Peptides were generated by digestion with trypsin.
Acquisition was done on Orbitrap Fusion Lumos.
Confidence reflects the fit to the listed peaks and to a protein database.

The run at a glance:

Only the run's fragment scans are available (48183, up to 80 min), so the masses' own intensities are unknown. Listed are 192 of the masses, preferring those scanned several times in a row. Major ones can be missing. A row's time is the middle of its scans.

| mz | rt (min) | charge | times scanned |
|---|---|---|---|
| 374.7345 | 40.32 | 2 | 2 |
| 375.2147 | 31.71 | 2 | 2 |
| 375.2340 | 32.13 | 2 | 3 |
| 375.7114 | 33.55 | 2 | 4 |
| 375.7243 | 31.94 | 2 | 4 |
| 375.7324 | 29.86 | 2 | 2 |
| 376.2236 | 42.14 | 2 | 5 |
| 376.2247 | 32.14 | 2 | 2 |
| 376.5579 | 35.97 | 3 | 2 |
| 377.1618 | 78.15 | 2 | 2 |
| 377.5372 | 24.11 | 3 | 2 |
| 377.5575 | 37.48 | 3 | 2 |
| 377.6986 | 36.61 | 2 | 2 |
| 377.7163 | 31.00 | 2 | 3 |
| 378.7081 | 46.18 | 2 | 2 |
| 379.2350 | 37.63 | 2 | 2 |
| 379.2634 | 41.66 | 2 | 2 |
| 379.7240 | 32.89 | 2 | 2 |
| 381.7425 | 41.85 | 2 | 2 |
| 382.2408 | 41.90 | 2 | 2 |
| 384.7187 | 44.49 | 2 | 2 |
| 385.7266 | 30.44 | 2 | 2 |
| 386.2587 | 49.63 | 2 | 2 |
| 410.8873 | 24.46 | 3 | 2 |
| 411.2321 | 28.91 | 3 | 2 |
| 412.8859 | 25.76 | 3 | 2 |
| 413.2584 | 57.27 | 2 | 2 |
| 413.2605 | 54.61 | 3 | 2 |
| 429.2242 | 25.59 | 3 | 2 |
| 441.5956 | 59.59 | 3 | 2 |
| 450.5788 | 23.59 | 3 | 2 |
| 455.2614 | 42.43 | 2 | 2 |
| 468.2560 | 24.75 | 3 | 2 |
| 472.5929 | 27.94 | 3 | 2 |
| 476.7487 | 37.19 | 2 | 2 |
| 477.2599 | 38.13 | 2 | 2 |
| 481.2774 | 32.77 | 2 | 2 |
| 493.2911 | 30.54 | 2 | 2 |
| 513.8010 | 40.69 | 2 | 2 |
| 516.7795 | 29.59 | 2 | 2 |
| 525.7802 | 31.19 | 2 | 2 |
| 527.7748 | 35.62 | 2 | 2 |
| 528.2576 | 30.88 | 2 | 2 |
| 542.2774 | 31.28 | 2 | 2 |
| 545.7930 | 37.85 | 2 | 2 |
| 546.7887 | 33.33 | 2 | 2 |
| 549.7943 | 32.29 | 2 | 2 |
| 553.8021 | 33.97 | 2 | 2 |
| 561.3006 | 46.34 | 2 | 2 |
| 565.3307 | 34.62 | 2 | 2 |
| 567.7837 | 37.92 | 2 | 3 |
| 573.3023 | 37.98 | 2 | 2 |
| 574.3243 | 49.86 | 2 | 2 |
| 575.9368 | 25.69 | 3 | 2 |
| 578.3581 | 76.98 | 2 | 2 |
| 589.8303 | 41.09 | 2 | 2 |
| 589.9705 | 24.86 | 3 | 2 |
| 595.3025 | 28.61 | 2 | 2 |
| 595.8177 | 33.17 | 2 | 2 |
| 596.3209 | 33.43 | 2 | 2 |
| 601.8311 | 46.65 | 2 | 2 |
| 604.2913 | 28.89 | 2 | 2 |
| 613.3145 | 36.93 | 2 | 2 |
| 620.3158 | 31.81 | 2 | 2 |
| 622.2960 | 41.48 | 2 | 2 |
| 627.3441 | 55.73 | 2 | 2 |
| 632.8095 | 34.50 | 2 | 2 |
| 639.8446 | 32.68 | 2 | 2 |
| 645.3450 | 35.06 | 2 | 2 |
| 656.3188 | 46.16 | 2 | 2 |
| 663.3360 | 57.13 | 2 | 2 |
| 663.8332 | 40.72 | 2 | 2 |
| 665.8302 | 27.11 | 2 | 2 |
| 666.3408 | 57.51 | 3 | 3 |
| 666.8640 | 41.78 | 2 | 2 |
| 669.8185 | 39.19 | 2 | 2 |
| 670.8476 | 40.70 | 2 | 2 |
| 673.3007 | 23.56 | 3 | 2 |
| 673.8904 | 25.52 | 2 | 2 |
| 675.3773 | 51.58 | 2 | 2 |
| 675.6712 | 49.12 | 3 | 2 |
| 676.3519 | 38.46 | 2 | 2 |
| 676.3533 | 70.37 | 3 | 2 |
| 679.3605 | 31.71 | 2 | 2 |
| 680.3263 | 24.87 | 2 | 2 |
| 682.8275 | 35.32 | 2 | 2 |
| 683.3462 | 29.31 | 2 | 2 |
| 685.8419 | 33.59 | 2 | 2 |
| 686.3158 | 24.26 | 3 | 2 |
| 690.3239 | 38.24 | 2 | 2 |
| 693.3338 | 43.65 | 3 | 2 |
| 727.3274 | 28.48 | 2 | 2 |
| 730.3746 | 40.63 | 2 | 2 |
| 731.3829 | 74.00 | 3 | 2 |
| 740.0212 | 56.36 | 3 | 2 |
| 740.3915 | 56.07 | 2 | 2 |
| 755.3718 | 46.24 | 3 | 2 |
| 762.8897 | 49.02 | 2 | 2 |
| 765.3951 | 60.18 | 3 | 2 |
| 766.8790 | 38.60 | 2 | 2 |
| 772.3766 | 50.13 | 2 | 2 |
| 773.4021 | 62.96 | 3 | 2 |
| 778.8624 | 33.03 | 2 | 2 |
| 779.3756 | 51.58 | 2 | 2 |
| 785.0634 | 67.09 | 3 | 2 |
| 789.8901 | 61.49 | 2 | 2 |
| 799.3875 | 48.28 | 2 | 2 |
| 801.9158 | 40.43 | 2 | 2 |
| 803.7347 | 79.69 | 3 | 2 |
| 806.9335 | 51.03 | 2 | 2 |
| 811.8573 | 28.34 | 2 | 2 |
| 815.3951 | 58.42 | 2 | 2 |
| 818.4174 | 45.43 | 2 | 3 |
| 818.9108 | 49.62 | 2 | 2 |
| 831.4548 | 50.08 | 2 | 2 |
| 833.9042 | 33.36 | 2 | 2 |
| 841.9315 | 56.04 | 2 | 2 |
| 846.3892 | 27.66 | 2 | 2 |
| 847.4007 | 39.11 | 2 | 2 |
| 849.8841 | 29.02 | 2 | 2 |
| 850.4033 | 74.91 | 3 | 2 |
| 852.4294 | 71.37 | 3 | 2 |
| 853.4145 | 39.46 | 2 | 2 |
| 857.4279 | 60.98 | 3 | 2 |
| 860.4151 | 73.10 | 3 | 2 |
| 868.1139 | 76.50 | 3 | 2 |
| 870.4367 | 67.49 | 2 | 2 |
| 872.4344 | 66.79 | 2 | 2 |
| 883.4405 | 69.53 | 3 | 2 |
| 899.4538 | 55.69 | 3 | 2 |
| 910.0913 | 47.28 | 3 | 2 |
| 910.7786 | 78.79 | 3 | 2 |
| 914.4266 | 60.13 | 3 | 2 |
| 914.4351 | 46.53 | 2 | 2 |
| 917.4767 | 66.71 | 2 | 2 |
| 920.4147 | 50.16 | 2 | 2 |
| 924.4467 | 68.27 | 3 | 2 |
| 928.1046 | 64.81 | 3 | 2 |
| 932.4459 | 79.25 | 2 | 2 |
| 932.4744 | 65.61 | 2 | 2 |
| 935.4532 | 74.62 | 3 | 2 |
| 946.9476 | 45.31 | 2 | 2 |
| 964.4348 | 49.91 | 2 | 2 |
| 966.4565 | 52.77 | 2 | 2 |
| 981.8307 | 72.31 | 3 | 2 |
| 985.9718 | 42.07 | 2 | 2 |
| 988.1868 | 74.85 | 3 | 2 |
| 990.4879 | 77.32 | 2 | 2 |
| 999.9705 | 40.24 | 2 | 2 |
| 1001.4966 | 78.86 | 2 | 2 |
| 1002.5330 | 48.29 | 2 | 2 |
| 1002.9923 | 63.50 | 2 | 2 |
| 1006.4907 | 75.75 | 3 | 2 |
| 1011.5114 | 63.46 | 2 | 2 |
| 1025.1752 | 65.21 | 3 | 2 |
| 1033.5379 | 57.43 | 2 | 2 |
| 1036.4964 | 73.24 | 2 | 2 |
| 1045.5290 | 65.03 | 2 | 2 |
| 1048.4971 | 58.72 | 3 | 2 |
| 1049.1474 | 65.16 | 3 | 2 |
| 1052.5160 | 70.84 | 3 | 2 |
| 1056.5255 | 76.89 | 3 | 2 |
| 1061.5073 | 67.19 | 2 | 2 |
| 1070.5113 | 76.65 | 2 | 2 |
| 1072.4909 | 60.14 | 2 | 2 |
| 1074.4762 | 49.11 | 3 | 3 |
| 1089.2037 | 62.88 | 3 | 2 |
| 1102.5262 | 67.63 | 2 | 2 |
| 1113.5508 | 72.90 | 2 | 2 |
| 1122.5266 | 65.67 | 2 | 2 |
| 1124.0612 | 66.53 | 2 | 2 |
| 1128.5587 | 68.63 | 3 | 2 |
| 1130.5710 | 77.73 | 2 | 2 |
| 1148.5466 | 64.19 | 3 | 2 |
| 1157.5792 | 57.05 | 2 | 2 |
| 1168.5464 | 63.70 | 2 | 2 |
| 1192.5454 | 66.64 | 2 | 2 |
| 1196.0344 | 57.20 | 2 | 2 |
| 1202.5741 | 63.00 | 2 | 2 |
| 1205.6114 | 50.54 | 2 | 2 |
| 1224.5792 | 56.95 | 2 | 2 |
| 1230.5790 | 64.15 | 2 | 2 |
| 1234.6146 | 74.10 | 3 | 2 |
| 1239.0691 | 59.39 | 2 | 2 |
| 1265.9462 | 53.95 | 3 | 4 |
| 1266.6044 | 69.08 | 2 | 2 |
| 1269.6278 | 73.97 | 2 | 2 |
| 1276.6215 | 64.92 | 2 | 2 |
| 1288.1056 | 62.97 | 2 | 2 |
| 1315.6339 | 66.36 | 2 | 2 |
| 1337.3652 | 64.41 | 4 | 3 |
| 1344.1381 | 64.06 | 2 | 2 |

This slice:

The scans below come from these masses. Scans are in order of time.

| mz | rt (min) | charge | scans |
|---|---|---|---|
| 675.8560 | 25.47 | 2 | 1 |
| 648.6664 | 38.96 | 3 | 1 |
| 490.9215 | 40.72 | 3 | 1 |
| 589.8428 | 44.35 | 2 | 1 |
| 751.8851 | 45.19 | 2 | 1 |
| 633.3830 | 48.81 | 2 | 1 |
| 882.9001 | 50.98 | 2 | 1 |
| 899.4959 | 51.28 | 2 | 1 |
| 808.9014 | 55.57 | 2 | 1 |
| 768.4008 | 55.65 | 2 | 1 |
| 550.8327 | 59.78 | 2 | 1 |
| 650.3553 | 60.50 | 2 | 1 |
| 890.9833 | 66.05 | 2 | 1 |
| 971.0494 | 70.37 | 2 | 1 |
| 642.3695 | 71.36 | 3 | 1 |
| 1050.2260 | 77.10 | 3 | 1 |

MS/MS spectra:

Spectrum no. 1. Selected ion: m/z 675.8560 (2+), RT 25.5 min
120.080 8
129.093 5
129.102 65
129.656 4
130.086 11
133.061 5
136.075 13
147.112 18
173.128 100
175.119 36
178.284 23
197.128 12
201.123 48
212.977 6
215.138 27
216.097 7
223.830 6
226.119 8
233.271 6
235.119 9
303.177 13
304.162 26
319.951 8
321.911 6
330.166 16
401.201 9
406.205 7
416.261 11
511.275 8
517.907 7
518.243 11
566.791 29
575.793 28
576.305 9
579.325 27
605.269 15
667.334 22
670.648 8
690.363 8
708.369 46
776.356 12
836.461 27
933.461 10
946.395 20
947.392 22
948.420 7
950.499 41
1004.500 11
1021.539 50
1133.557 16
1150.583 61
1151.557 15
Fragment annotation: 175.119 y1, 303.177 y2, 416.261 y3, 579.325 y4, 708.369 y5, 836.461 y6, 950.499 y7, 1021.539 y8, 511.275 y8++, 1150.583 y9, 575.793 y9++, 201.123 b2, 330.166 b3, 401.201 b4, 690.363 y5-H2O, 1133.557 y9-NH3, 566.791 y9-H2O++, 173.128 a2, 667.334 precursor-NH3++, 136.075 imm(Y)
Possible identities:
- SIEANKEYLQR - 99%

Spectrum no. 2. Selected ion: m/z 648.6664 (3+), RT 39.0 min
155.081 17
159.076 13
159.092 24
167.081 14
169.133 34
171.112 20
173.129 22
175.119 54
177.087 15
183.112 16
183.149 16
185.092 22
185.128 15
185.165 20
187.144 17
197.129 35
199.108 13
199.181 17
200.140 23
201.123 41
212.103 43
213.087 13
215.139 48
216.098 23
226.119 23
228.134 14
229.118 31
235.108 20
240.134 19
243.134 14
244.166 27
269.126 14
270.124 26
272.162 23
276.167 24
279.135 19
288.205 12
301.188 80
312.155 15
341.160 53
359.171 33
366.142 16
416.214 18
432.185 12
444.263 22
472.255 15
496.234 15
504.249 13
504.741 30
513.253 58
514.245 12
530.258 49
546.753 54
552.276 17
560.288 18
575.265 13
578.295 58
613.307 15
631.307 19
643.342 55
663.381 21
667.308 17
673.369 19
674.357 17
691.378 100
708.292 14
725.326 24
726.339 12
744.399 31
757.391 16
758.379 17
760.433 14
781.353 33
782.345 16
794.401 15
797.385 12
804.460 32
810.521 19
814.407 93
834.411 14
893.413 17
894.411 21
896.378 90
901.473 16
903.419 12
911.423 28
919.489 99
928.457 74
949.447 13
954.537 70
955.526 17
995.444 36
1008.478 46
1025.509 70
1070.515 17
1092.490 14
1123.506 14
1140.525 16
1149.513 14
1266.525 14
Fragment annotation: 244.166 y2, 301.188 y3, 416.214 y4, 530.258 y5, 643.342 y6, 757.391 y7, 814.407 y8, 928.457 y9, 1025.509 y10, 513.253 y10++, 1140.525 y11, 691.378 b6, 804.460 b7, 919.489 b8, 797.385 y8-NH3, 911.423 y9-NH3, 1008.478 y10-NH3, 504.249 y10-H2O++, 504.741 y10-NH3++, 1123.506 y11-NH3, 673.369 b6-H2O, 674.357 b6-NH3, 901.473 b8-H2O, 663.381 a6, 269.126 int PNG
Possible identities:
- KTQSFVLDPNGNLNDGPK - 99%

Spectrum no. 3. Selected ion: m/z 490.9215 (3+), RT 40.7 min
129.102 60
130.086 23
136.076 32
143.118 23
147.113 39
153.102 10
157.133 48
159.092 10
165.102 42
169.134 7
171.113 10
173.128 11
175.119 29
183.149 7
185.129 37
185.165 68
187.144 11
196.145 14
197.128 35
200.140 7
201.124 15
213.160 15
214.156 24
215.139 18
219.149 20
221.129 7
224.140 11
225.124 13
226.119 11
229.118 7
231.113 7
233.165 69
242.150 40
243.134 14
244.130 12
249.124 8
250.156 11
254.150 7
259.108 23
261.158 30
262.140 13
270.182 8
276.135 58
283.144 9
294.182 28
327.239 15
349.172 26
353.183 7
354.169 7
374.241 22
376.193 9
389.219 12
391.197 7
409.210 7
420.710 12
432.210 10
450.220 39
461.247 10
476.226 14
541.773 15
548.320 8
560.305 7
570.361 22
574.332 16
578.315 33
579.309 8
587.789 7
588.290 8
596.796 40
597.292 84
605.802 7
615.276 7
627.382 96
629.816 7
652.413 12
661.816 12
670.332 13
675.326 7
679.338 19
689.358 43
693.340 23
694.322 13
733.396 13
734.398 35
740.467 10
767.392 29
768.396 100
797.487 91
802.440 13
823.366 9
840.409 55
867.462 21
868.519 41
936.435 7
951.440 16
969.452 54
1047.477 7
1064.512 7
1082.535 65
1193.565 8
Fragment annotation: 147.113 y1, 262.140 y2, 349.172 y3, 450.220 y4, 578.315 y5, 693.340 y6, 840.409 y7, 420.710 y7++, 969.452 y8, 1082.535 y9, 541.773 y9++, 605.802 y10++, 679.338 y11++, 261.158 b2, 389.219 b3, 129.102 y1-H2O, 130.086 y1-NH3, 244.130 y2-H2O, 432.210 y4-H2O, 560.305 y5-H2O, 675.326 y6-H2O, 951.440 y8-H2O, 476.226 y8-H2O++, 1193.565 y10-NH3, 597.292 y10-NH3++, 670.332 y11-H2O++, 596.796 b10-NH3++, 233.165 a2, 391.197 int FDK
Possible identities:
- IFQLEFDKTSDK - 99%

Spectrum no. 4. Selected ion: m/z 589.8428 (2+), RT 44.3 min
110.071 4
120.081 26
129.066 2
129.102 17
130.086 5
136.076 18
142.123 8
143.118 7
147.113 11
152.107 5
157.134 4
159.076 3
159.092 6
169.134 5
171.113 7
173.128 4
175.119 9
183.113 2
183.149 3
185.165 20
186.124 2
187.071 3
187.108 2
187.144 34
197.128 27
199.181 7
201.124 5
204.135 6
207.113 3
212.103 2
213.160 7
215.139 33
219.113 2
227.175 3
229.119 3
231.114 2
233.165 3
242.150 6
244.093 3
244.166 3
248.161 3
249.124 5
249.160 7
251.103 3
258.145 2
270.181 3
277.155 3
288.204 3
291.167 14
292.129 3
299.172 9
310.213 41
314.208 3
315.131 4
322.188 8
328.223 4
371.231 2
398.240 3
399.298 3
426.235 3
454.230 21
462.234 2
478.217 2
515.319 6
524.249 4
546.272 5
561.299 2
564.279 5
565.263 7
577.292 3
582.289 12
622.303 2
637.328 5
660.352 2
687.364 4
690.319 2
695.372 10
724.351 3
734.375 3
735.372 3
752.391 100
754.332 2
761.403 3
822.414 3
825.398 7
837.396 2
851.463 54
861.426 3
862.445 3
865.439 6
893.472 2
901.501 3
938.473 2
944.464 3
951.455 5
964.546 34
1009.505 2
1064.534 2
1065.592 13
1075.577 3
Fragment annotation: 147.113 y1, 204.135 y2, 291.167 y3, 454.230 y4, 582.289 y5, 695.372 y6, 752.391 y7, 851.463 y8, 426.235 y8++, 964.546 y9, 1065.592 y10, 215.139 b2, 328.223 b3, 129.102 y1-H2O, 130.086 y1-NH3, 186.124 y2-H2O, 187.108 y2-NH3, 564.279 y5-H2O, 565.263 y5-NH3, 735.372 y7-NH3, 197.128 b2-H2O, 310.213 b3-H2O, 187.144 a2, 143.118 int GL-CO, 171.113 int GL, 185.165 int LV-CO, 213.160 int LV, 242.150 int LQ, 251.103 int YS, 270.181 int LVG, 292.129 int QY, 299.172 int GLQ, 314.208 int TLV, 371.231 int TLVG, 398.240 int VGLQ, 462.234 int GLQY, 136.076 imm(Y)
Possible identities:
- LTLVGLQYSGK - 99%

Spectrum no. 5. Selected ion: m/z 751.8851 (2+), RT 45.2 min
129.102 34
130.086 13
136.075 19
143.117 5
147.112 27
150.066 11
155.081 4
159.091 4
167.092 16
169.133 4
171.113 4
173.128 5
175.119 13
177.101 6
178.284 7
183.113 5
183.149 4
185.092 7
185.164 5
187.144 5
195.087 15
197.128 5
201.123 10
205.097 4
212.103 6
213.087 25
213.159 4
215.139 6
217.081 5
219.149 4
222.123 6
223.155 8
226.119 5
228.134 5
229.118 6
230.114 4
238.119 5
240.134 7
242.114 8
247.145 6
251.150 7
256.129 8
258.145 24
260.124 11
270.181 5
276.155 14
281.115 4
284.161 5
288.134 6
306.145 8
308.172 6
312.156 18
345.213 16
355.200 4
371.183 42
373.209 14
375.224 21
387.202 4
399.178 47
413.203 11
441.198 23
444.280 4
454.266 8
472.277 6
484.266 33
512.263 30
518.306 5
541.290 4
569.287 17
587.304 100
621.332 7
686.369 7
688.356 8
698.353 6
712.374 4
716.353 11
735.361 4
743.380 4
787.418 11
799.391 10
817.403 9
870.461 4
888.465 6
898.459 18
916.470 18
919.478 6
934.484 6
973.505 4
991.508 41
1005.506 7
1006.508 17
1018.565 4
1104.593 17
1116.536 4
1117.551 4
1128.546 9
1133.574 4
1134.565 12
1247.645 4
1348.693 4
Fragment annotation: no assignments
Possible identities: unidentified

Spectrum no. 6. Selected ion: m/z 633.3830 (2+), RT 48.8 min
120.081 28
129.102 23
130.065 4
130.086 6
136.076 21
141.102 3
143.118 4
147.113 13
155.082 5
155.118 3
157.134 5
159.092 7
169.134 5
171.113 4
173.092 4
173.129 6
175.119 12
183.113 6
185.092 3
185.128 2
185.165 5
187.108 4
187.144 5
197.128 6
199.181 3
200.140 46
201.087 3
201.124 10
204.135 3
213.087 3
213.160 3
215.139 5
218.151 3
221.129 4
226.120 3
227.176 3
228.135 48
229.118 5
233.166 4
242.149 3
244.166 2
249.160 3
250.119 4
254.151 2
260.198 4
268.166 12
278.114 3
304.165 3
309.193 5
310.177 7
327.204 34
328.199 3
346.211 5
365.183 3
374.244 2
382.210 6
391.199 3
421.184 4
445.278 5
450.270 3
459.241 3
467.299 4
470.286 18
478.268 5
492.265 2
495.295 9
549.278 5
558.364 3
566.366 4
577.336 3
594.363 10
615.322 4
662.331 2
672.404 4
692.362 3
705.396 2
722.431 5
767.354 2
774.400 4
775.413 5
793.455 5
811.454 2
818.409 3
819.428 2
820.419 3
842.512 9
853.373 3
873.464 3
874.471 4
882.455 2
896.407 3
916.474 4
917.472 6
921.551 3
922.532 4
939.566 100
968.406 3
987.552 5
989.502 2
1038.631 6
Fragment annotation: 147.113 y1, 218.151 y2, 346.211 y3, 445.278 y4, 558.364 y5, 672.404 y6, 842.512 y8, 939.566 y9, 470.286 y9++, 1038.631 y10, 228.135 b2, 327.204 b3, 594.363 b6, 129.102 y1-H2O, 130.086 y1-NH3, 201.124 y2-NH3, 328.199 y3-H2O, 922.532 y9-NH3, 309.193 b3-H2O, 310.177 b3-NH3, 577.336 b6-NH3, 200.140 a2, 566.366 a6, 143.118 int GL-CO, 155.082 int PG, 169.134 int VP-CO, 171.113 int GL, 185.165 int LV-CO, 197.128 int VP, 213.160 int LV, 254.151 int VPG, 268.166 int PGL, 382.210 int PGLN, 495.295 int PGLNL
Possible identities:
- NLVPGLNLVQAK - 99%

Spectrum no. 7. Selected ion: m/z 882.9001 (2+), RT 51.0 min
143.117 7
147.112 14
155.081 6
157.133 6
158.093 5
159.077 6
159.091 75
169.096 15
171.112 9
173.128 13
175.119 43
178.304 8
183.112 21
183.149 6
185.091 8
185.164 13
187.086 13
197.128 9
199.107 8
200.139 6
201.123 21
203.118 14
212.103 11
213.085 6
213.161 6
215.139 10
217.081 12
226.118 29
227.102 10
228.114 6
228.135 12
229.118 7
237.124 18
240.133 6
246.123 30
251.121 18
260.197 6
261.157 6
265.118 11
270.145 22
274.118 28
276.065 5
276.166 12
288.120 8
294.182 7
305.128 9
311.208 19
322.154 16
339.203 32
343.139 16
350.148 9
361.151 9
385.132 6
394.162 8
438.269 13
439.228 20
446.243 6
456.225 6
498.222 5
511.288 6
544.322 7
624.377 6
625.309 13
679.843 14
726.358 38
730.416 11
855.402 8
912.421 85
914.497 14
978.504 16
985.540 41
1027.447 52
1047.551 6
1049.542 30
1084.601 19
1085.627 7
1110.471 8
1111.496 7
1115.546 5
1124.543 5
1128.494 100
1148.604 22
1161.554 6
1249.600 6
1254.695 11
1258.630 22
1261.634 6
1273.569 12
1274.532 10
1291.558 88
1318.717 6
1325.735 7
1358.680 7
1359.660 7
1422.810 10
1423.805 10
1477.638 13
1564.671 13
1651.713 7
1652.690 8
Fragment annotation: 175.119 y1, 276.166 y2, 439.228 y3, 625.309 y4, 726.358 y5, 855.402 y6, 912.421 y7, 1027.447 y8, 1128.494 y9, 1291.558 y10, 1477.638 y11, 1564.671 y12, 1651.713 y13, 201.123 b2, 158.093 y1-NH3, 1274.532 y10-NH3, 183.112 b2-H2O, 270.145 b3-H2O, 456.225 b4-H2O, 173.128 a2, 217.081 int TD, 237.124 int YT-CO, 246.123 int SW-CO, 265.118 int YT, 274.118 int SW, 288.120 int GET, 322.154 int WY-CO, 343.139 int SSW-H2O, 350.148 int WY, 361.151 int SSW, 159.091 imm(W)
Possible identities:
- ISSWYTDGETWYTR - 99%

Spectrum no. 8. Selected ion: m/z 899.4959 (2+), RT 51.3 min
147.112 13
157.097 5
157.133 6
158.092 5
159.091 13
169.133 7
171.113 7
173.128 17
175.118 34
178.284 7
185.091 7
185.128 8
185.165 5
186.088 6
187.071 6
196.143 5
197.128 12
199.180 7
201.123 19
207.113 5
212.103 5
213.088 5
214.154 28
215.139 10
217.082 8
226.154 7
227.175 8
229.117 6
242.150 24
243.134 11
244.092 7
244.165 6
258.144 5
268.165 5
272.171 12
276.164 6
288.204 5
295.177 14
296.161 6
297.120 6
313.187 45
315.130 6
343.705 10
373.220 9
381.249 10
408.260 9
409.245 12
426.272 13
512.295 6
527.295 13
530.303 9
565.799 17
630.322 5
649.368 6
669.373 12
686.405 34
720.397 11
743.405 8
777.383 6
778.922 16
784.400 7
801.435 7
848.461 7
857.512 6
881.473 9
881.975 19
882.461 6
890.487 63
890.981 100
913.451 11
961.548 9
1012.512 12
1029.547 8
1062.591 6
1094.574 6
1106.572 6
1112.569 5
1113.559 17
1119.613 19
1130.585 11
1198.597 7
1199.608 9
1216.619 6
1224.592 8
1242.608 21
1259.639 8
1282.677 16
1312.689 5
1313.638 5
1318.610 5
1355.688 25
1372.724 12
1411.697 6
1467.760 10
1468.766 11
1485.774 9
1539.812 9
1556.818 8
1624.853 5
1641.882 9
Fragment annotation: 175.118 y1, 686.405 y5, 801.435 y6, 1029.547 y8, 1130.585 y9, 565.799 y9++, 1259.639 y10, 630.322 y10++, 1372.724 y11, 1485.774 y12, 743.405 y12++, 1556.818 y13, 778.922 y13++, 242.150 b2, 313.187 b3, 426.272 b4, 1112.569 b10, 1467.760 b13, 158.092 y1-NH3, 669.373 y5-NH3, 784.400 y6-NH3, 913.451 y7-NH3, 1012.512 y8-NH3, 1113.559 y9-NH3, 1242.608 y10-NH3, 1355.688 y11-NH3, 1468.766 y12-NH3, 1539.812 y13-NH3, 295.177 b3-H2O, 296.161 b3-NH3, 408.260 b4-H2O, 409.245 b4-NH3, 1094.574 b10-H2O, 214.154 a2, 890.487 precursor-H2O++, 890.981 precursor-NH3++, 157.133 int IA-CO, 173.128 int TV-CO, 185.128 int IA, 199.180 int IL-CO, 201.123 int TV, 215.139 int LE-CO, 227.175 int IL, 229.117 int VE, 243.134 int LE, 512.295 int IQNR
Possible identities:
- QIAILETVEDIQNRR - 99%

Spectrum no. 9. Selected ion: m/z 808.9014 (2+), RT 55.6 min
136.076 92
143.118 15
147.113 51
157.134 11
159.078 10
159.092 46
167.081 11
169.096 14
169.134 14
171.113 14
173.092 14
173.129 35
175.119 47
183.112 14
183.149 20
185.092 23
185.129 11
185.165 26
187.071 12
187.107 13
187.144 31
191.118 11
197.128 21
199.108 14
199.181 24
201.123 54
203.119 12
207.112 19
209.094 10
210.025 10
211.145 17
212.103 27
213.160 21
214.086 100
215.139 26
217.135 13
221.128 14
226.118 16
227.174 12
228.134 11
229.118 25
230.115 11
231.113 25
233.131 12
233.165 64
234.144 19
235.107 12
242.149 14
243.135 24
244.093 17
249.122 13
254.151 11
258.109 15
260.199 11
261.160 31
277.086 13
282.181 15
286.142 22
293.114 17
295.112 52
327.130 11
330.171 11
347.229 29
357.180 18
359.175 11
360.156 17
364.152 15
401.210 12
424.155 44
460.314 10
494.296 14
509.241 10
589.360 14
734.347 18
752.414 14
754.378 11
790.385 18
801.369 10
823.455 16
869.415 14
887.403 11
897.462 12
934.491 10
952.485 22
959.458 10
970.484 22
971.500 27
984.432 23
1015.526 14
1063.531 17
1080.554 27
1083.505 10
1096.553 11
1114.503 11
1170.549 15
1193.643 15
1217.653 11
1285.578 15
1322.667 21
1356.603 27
Fragment annotation: 147.113 y1, 234.144 y2, 347.229 y3, 460.314 y4, 589.360 y5, 752.414 y6, 823.455 y7, 952.485 y8, 1080.554 y9, 1193.643 y10, 1322.667 y11, 295.112 b2, 424.155 b3, 934.491 y8-H2O, 1063.531 y9-NH3, 231.113 b2-CH4SO, 360.156 b3-CH4SO, 364.152 int EAY, 136.076 imm(Y)
Possible identities:
- FM[Oxidation]EIQEAYEILSK - 99%
Likely also present: LFADSVDDMEFTVK, charge 2, m/z 808.88; its peaks: 261.160 b2, 494.296 y4, 754.378 y6, 984.432 y8, 1083.505 y9, 1356.603 y12

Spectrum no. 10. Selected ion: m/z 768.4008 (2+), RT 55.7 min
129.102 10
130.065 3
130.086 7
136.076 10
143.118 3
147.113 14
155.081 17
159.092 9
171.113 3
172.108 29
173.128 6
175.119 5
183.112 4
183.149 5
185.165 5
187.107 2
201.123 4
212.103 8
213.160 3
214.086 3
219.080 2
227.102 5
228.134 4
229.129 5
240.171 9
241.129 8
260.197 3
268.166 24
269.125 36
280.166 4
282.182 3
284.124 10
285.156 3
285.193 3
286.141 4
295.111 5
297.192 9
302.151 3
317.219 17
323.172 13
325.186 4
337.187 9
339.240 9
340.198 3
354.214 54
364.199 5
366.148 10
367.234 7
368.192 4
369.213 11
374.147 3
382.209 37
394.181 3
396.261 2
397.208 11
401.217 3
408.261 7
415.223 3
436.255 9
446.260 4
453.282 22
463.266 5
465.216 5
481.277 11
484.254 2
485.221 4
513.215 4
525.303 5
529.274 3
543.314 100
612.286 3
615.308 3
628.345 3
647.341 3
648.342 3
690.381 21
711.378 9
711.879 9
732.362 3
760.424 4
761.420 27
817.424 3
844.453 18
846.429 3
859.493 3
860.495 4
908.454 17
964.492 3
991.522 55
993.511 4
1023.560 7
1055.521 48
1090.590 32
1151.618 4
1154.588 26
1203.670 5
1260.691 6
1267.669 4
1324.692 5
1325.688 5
Fragment annotation: 147.113 y1, 260.197 y2, 317.219 y3, 446.260 y4, 543.314 y5, 690.381 y6, 761.420 y7, 908.454 y8, 1055.521 y9, 1154.588 y10, 1267.669 y11, 1324.692 y12, 711.378 y13++, 212.103 b3, 269.125 b4, 382.209 b5, 481.277 b6, 628.345 b7, 129.102 y1-H2O, 130.086 y1-NH3, 525.303 y5-H2O, 844.453 y8-CH4SO, 991.522 y9-CH4SO, 1090.590 y10-CH4SO, 1203.670 y11-CH4SO, 1260.691 y12-CH4SO, 364.199 b5-H2O, 463.266 b6-H2O, 1325.688 b14-CH4SO, 241.129 a4, 354.214 a5, 453.282 a6, 143.118 int GL-CO, 155.081 int GP, 171.113 int GL, 185.165 int LV-CO, 213.160 int LV, 219.080 int M[Oxidation]A, 227.102 int PE, 268.166 int PGL, 284.124 int PEG, 295.111 int FM[Oxidation], 325.186 int GPGL, 366.148 int FM[Oxidation]A, 367.234 int PGLV, 394.181 int VFM[Oxidation], 397.208 int PEGI, 465.216 int VFM[Oxidation]A, 513.215 int FM[Oxidation]AF, 711.879 y13++ isotope
Possible identities:
- GGPGLVFM[Oxidation]AFPEGIK - 99%

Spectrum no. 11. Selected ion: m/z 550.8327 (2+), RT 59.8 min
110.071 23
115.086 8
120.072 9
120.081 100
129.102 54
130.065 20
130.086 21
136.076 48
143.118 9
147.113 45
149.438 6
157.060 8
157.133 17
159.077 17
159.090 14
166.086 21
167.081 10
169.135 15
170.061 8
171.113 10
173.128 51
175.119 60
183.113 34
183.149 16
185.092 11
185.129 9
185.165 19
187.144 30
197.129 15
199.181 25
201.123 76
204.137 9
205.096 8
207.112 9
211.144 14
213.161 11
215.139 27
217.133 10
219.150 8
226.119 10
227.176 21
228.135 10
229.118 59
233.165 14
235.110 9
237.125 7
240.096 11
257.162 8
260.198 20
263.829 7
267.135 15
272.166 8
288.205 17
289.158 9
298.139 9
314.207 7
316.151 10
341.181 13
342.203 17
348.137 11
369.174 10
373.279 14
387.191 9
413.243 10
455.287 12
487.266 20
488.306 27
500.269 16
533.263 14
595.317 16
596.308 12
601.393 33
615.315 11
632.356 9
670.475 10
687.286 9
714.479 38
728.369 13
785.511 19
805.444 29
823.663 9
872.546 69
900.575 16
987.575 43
Fragment annotation: 147.113 y1, 260.198 y2, 373.279 y3, 488.306 y4, 601.393 y5, 714.479 y6, 785.511 y7, 872.546 y8, 987.575 y9, 229.118 b2, 316.151 b3, 387.191 b4, 500.269 b5, 129.102 y1-H2O, 130.086 y1-NH3, 298.139 b3-H2O, 369.174 b4-H2O, 201.123 a2, 342.203 int LLD, 455.287 int LLDI
Possible identities:
- LDSALLDILK - 99%

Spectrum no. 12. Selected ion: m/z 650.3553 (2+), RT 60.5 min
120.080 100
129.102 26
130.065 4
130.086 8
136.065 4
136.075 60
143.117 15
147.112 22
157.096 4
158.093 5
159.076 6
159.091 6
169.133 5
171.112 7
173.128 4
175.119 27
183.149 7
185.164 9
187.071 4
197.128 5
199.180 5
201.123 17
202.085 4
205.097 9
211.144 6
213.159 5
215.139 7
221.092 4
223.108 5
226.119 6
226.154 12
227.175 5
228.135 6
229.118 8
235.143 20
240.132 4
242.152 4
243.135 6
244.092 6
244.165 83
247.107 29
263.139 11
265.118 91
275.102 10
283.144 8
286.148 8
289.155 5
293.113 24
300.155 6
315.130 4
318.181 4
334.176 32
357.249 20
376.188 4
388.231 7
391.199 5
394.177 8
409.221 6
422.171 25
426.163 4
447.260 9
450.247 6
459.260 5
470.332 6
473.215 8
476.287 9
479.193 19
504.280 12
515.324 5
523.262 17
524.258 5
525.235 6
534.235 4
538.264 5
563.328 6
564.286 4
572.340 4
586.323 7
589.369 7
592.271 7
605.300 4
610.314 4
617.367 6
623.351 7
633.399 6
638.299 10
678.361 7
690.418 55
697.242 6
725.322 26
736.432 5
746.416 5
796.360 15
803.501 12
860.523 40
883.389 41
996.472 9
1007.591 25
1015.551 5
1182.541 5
Fragment annotation: 147.112 y1, 244.165 y2, 357.249 y3, 470.332 y4, 633.399 y5, 690.418 y6, 803.501 y7, 860.523 y8, 1007.591 y9, 293.113 b2, 129.102 y1-H2O, 130.086 y1-NH3, 226.154 y2-H2O, 275.102 b2-H2O, 422.171 b3-H2O, 479.193 b4-H2O, 592.271 b5-H2O, 265.118 a2, 143.117 int GI-CO, 171.112 int GI, 183.149 int LP-CO, 199.180 int LL-CO, 205.097 int FG, 211.144 int LP, 221.092 int GY, 227.175 int LL, 228.135 int GIG, 318.181 int FGI, 334.176 int IGY, 391.199 int GIGY, 447.260 int IGYL, 120.080 imm(F), 136.075 imm(Y)
Possible identities:
- EYFGIGYLLPK - 99%

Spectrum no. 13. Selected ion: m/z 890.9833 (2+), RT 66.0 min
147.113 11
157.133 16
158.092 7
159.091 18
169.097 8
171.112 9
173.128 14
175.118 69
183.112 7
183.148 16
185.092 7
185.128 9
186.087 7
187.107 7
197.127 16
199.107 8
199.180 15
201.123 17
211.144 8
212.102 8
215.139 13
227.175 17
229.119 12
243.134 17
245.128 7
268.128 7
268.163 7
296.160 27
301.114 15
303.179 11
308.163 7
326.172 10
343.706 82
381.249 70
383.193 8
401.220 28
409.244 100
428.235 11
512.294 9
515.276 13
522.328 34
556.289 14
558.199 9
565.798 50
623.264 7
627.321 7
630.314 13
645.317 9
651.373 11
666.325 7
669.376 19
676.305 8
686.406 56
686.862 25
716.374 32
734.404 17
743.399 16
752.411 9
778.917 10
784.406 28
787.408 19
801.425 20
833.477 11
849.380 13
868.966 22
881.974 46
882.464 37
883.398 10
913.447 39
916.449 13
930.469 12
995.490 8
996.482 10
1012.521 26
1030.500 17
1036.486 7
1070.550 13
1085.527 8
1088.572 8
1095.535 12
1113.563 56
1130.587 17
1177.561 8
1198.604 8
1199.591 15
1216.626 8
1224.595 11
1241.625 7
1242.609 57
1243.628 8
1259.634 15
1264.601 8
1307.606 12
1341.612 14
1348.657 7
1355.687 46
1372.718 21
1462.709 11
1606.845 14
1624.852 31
Relative to scan 8, the neutral mass is about 17.03 Da lighter. Recurring here: that scan's y6, y9, y9++, y10, y10++, y11, y12++ and y13++. Shifted by that mass: that scan's b3 to 296.160, b4 to 409.244.
Fragment annotation: 175.118 y1, 686.406 y5, 801.425 y6, 930.469 y7, 515.276 y8++, 1130.587 y9, 565.798 y9++, 1259.634 y10, 630.314 y10++, 1372.718 y11, 686.862 y11++, 743.399 y12++, 778.917 y13++, 296.160 b3, 409.244 b4, 522.328 b5, 651.373 b6, 752.411 b7, 1606.845 b14, 158.092 y1-NH3, 428.235 y3-NH3, 556.289 y4-NH3, 669.376 y5-NH3, 784.406 y6-NH3, 913.447 y7-NH3, 1012.521 y8-NH3, 1113.563 y9-NH3, 1241.625 y10-H2O, 1242.609 y10-NH3, 1355.687 y11-NH3, 734.404 b7-H2O, 833.477 b8-H2O, 197.127 a2, 268.163 a3, 381.249 a4, 881.974 precursor-H2O++, 882.464 precursor-NH3++, 157.133 int IA-CO, 173.128 int TV-CO, 183.112 int TV-H2O, 185.128 int IA, 199.180 int IL-CO, 201.123 int TV, 215.139 int LE-CO, 227.175 int IL, 229.119 int VE, 243.134 int LE, 512.294 int IQNR
Possible identities:
- [Gln->pyro-Glu]-QIAILETVEDIQNRR - 99%

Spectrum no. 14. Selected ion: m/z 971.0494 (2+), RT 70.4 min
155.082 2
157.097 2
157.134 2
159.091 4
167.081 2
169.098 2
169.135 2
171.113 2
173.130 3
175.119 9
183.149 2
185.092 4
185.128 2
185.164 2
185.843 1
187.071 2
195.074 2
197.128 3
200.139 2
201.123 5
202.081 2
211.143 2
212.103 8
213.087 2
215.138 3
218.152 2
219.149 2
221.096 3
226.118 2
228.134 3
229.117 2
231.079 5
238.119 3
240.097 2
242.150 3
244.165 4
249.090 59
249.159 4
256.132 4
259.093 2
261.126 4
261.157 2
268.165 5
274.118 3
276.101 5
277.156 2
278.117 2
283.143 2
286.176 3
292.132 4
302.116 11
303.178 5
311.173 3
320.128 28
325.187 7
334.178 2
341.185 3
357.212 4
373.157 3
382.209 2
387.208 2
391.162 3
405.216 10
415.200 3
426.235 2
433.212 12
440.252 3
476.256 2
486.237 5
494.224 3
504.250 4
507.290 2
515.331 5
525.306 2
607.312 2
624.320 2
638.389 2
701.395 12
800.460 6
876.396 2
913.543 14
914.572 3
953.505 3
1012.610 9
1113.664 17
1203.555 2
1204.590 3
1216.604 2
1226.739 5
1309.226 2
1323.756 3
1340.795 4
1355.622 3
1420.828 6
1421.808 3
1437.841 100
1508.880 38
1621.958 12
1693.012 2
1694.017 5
Fragment annotation: 175.119 y1, 303.178 y3, 515.331 y5, 701.395 y7, 800.460 y8, 913.543 y9, 1012.610 y10, 1113.664 y11, 1226.739 y12, 1340.795 y13, 1437.841 y14, 1508.880 y15, 1621.958 y16, 1693.012 y17, 249.090 b2, 320.128 b3, 433.212 b4, 504.250 b5, 1323.756 y13-NH3, 1420.828 y14-NH3, 185.092 b2-CH4SO, 231.079 b2-H2O, 256.132 b3-CH4SO, 302.116 b3-H2O, 415.200 b4-H2O, 440.252 b5-CH4SO, 486.237 b5-H2O, 221.096 a2, 292.132 a3, 405.216 a4, 476.256 a5, 157.097 int VG, 157.134 int AI-CO, 169.098 int AP, 173.130 int TV-CO, 185.128 int AI, 187.071 int GE, 197.128 int LT-H2O, 200.139 int NL-CO, 201.123 int TV, 212.103 int PN, 215.138 int LT, 228.134 int NL, 268.165 int TAI-H2O, 283.143 int APN, 286.176 int TAI, 325.187 int PNL, 357.212 int TAIA, 426.235 int PNLT, 525.306 int PNLTV, 638.389 int PNLTVL, 1694.017 y17 isotope
Possible identities:
- M[Oxidation]TAIAPNLTVLVGELVGAR - 99%

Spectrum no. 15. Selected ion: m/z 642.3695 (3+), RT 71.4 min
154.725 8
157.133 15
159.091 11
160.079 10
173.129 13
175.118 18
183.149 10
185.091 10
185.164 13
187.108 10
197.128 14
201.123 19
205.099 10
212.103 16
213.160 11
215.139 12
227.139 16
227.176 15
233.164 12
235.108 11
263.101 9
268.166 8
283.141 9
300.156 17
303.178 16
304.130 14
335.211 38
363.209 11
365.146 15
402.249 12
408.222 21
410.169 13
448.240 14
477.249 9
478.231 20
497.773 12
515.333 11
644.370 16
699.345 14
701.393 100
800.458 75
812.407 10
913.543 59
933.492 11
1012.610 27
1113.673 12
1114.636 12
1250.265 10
Compared with scan 14, the neutral mass is about 16.00 Da lighter. Shared peaks include that scan's y1, y3, y5, y7, y8, y9, y10 and y11. Moved by the same mass: that scan's b3 to 304.130.
Fragment annotation: 175.118 y1, 303.178 y3, 402.249 y4, 515.333 y5, 644.370 y6, 701.393 y7, 800.458 y8, 913.543 y9, 1012.610 y10, 1113.673 y11, 304.130 b3, 699.345 b7, 205.099 a2, 173.129 int TV-CO, 185.164 int VL-CO, 197.128 int LT-H2O, 201.123 int TV, 212.103 int PN, 213.160 int VL, 215.139 int LT, 283.141 int APN, 300.156 int GEL
Possible identities:
- MTAIAPNLTVLVGELVGAR - 99%

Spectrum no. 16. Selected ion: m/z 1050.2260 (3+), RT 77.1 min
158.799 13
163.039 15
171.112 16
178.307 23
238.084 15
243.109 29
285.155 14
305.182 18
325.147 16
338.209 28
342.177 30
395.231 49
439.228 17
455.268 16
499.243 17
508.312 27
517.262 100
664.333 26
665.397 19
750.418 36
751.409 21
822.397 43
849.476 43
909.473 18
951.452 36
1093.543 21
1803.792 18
Fragment annotation: no assignments
Possible identities: no peptide assigned

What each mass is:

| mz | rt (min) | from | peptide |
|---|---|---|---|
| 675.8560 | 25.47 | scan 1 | SIEANKEYLQR |
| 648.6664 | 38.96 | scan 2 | KTQSFVLDPNGNLNDGPK |
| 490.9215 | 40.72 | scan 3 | IFQLEFDKTSDK |
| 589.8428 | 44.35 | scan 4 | LTLVGLQYSGK |
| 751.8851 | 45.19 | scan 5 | not assigned |
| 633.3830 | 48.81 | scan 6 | NLVPGLNLVQAK |
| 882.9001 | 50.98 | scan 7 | ISSWYTDGETWYTR |
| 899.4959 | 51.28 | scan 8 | QIAILETVEDIQNRR |
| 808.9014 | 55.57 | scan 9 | FM[Oxidation]EIQEAYEILSK |
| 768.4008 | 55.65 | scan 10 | GGPGLVFM[Oxidation]AFPEGIK |
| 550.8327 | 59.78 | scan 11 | LDSALLDILK |
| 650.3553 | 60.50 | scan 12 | EYFGIGYLLPK |
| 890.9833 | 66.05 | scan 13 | [Gln->pyro-Glu]-QIAILETVEDIQNRR |
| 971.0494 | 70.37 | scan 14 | M[Oxidation]TAIAPNLTVLVGELVGAR |
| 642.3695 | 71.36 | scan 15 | MTAIAPNLTVLVGELVGAR |
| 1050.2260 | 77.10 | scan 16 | not assigned |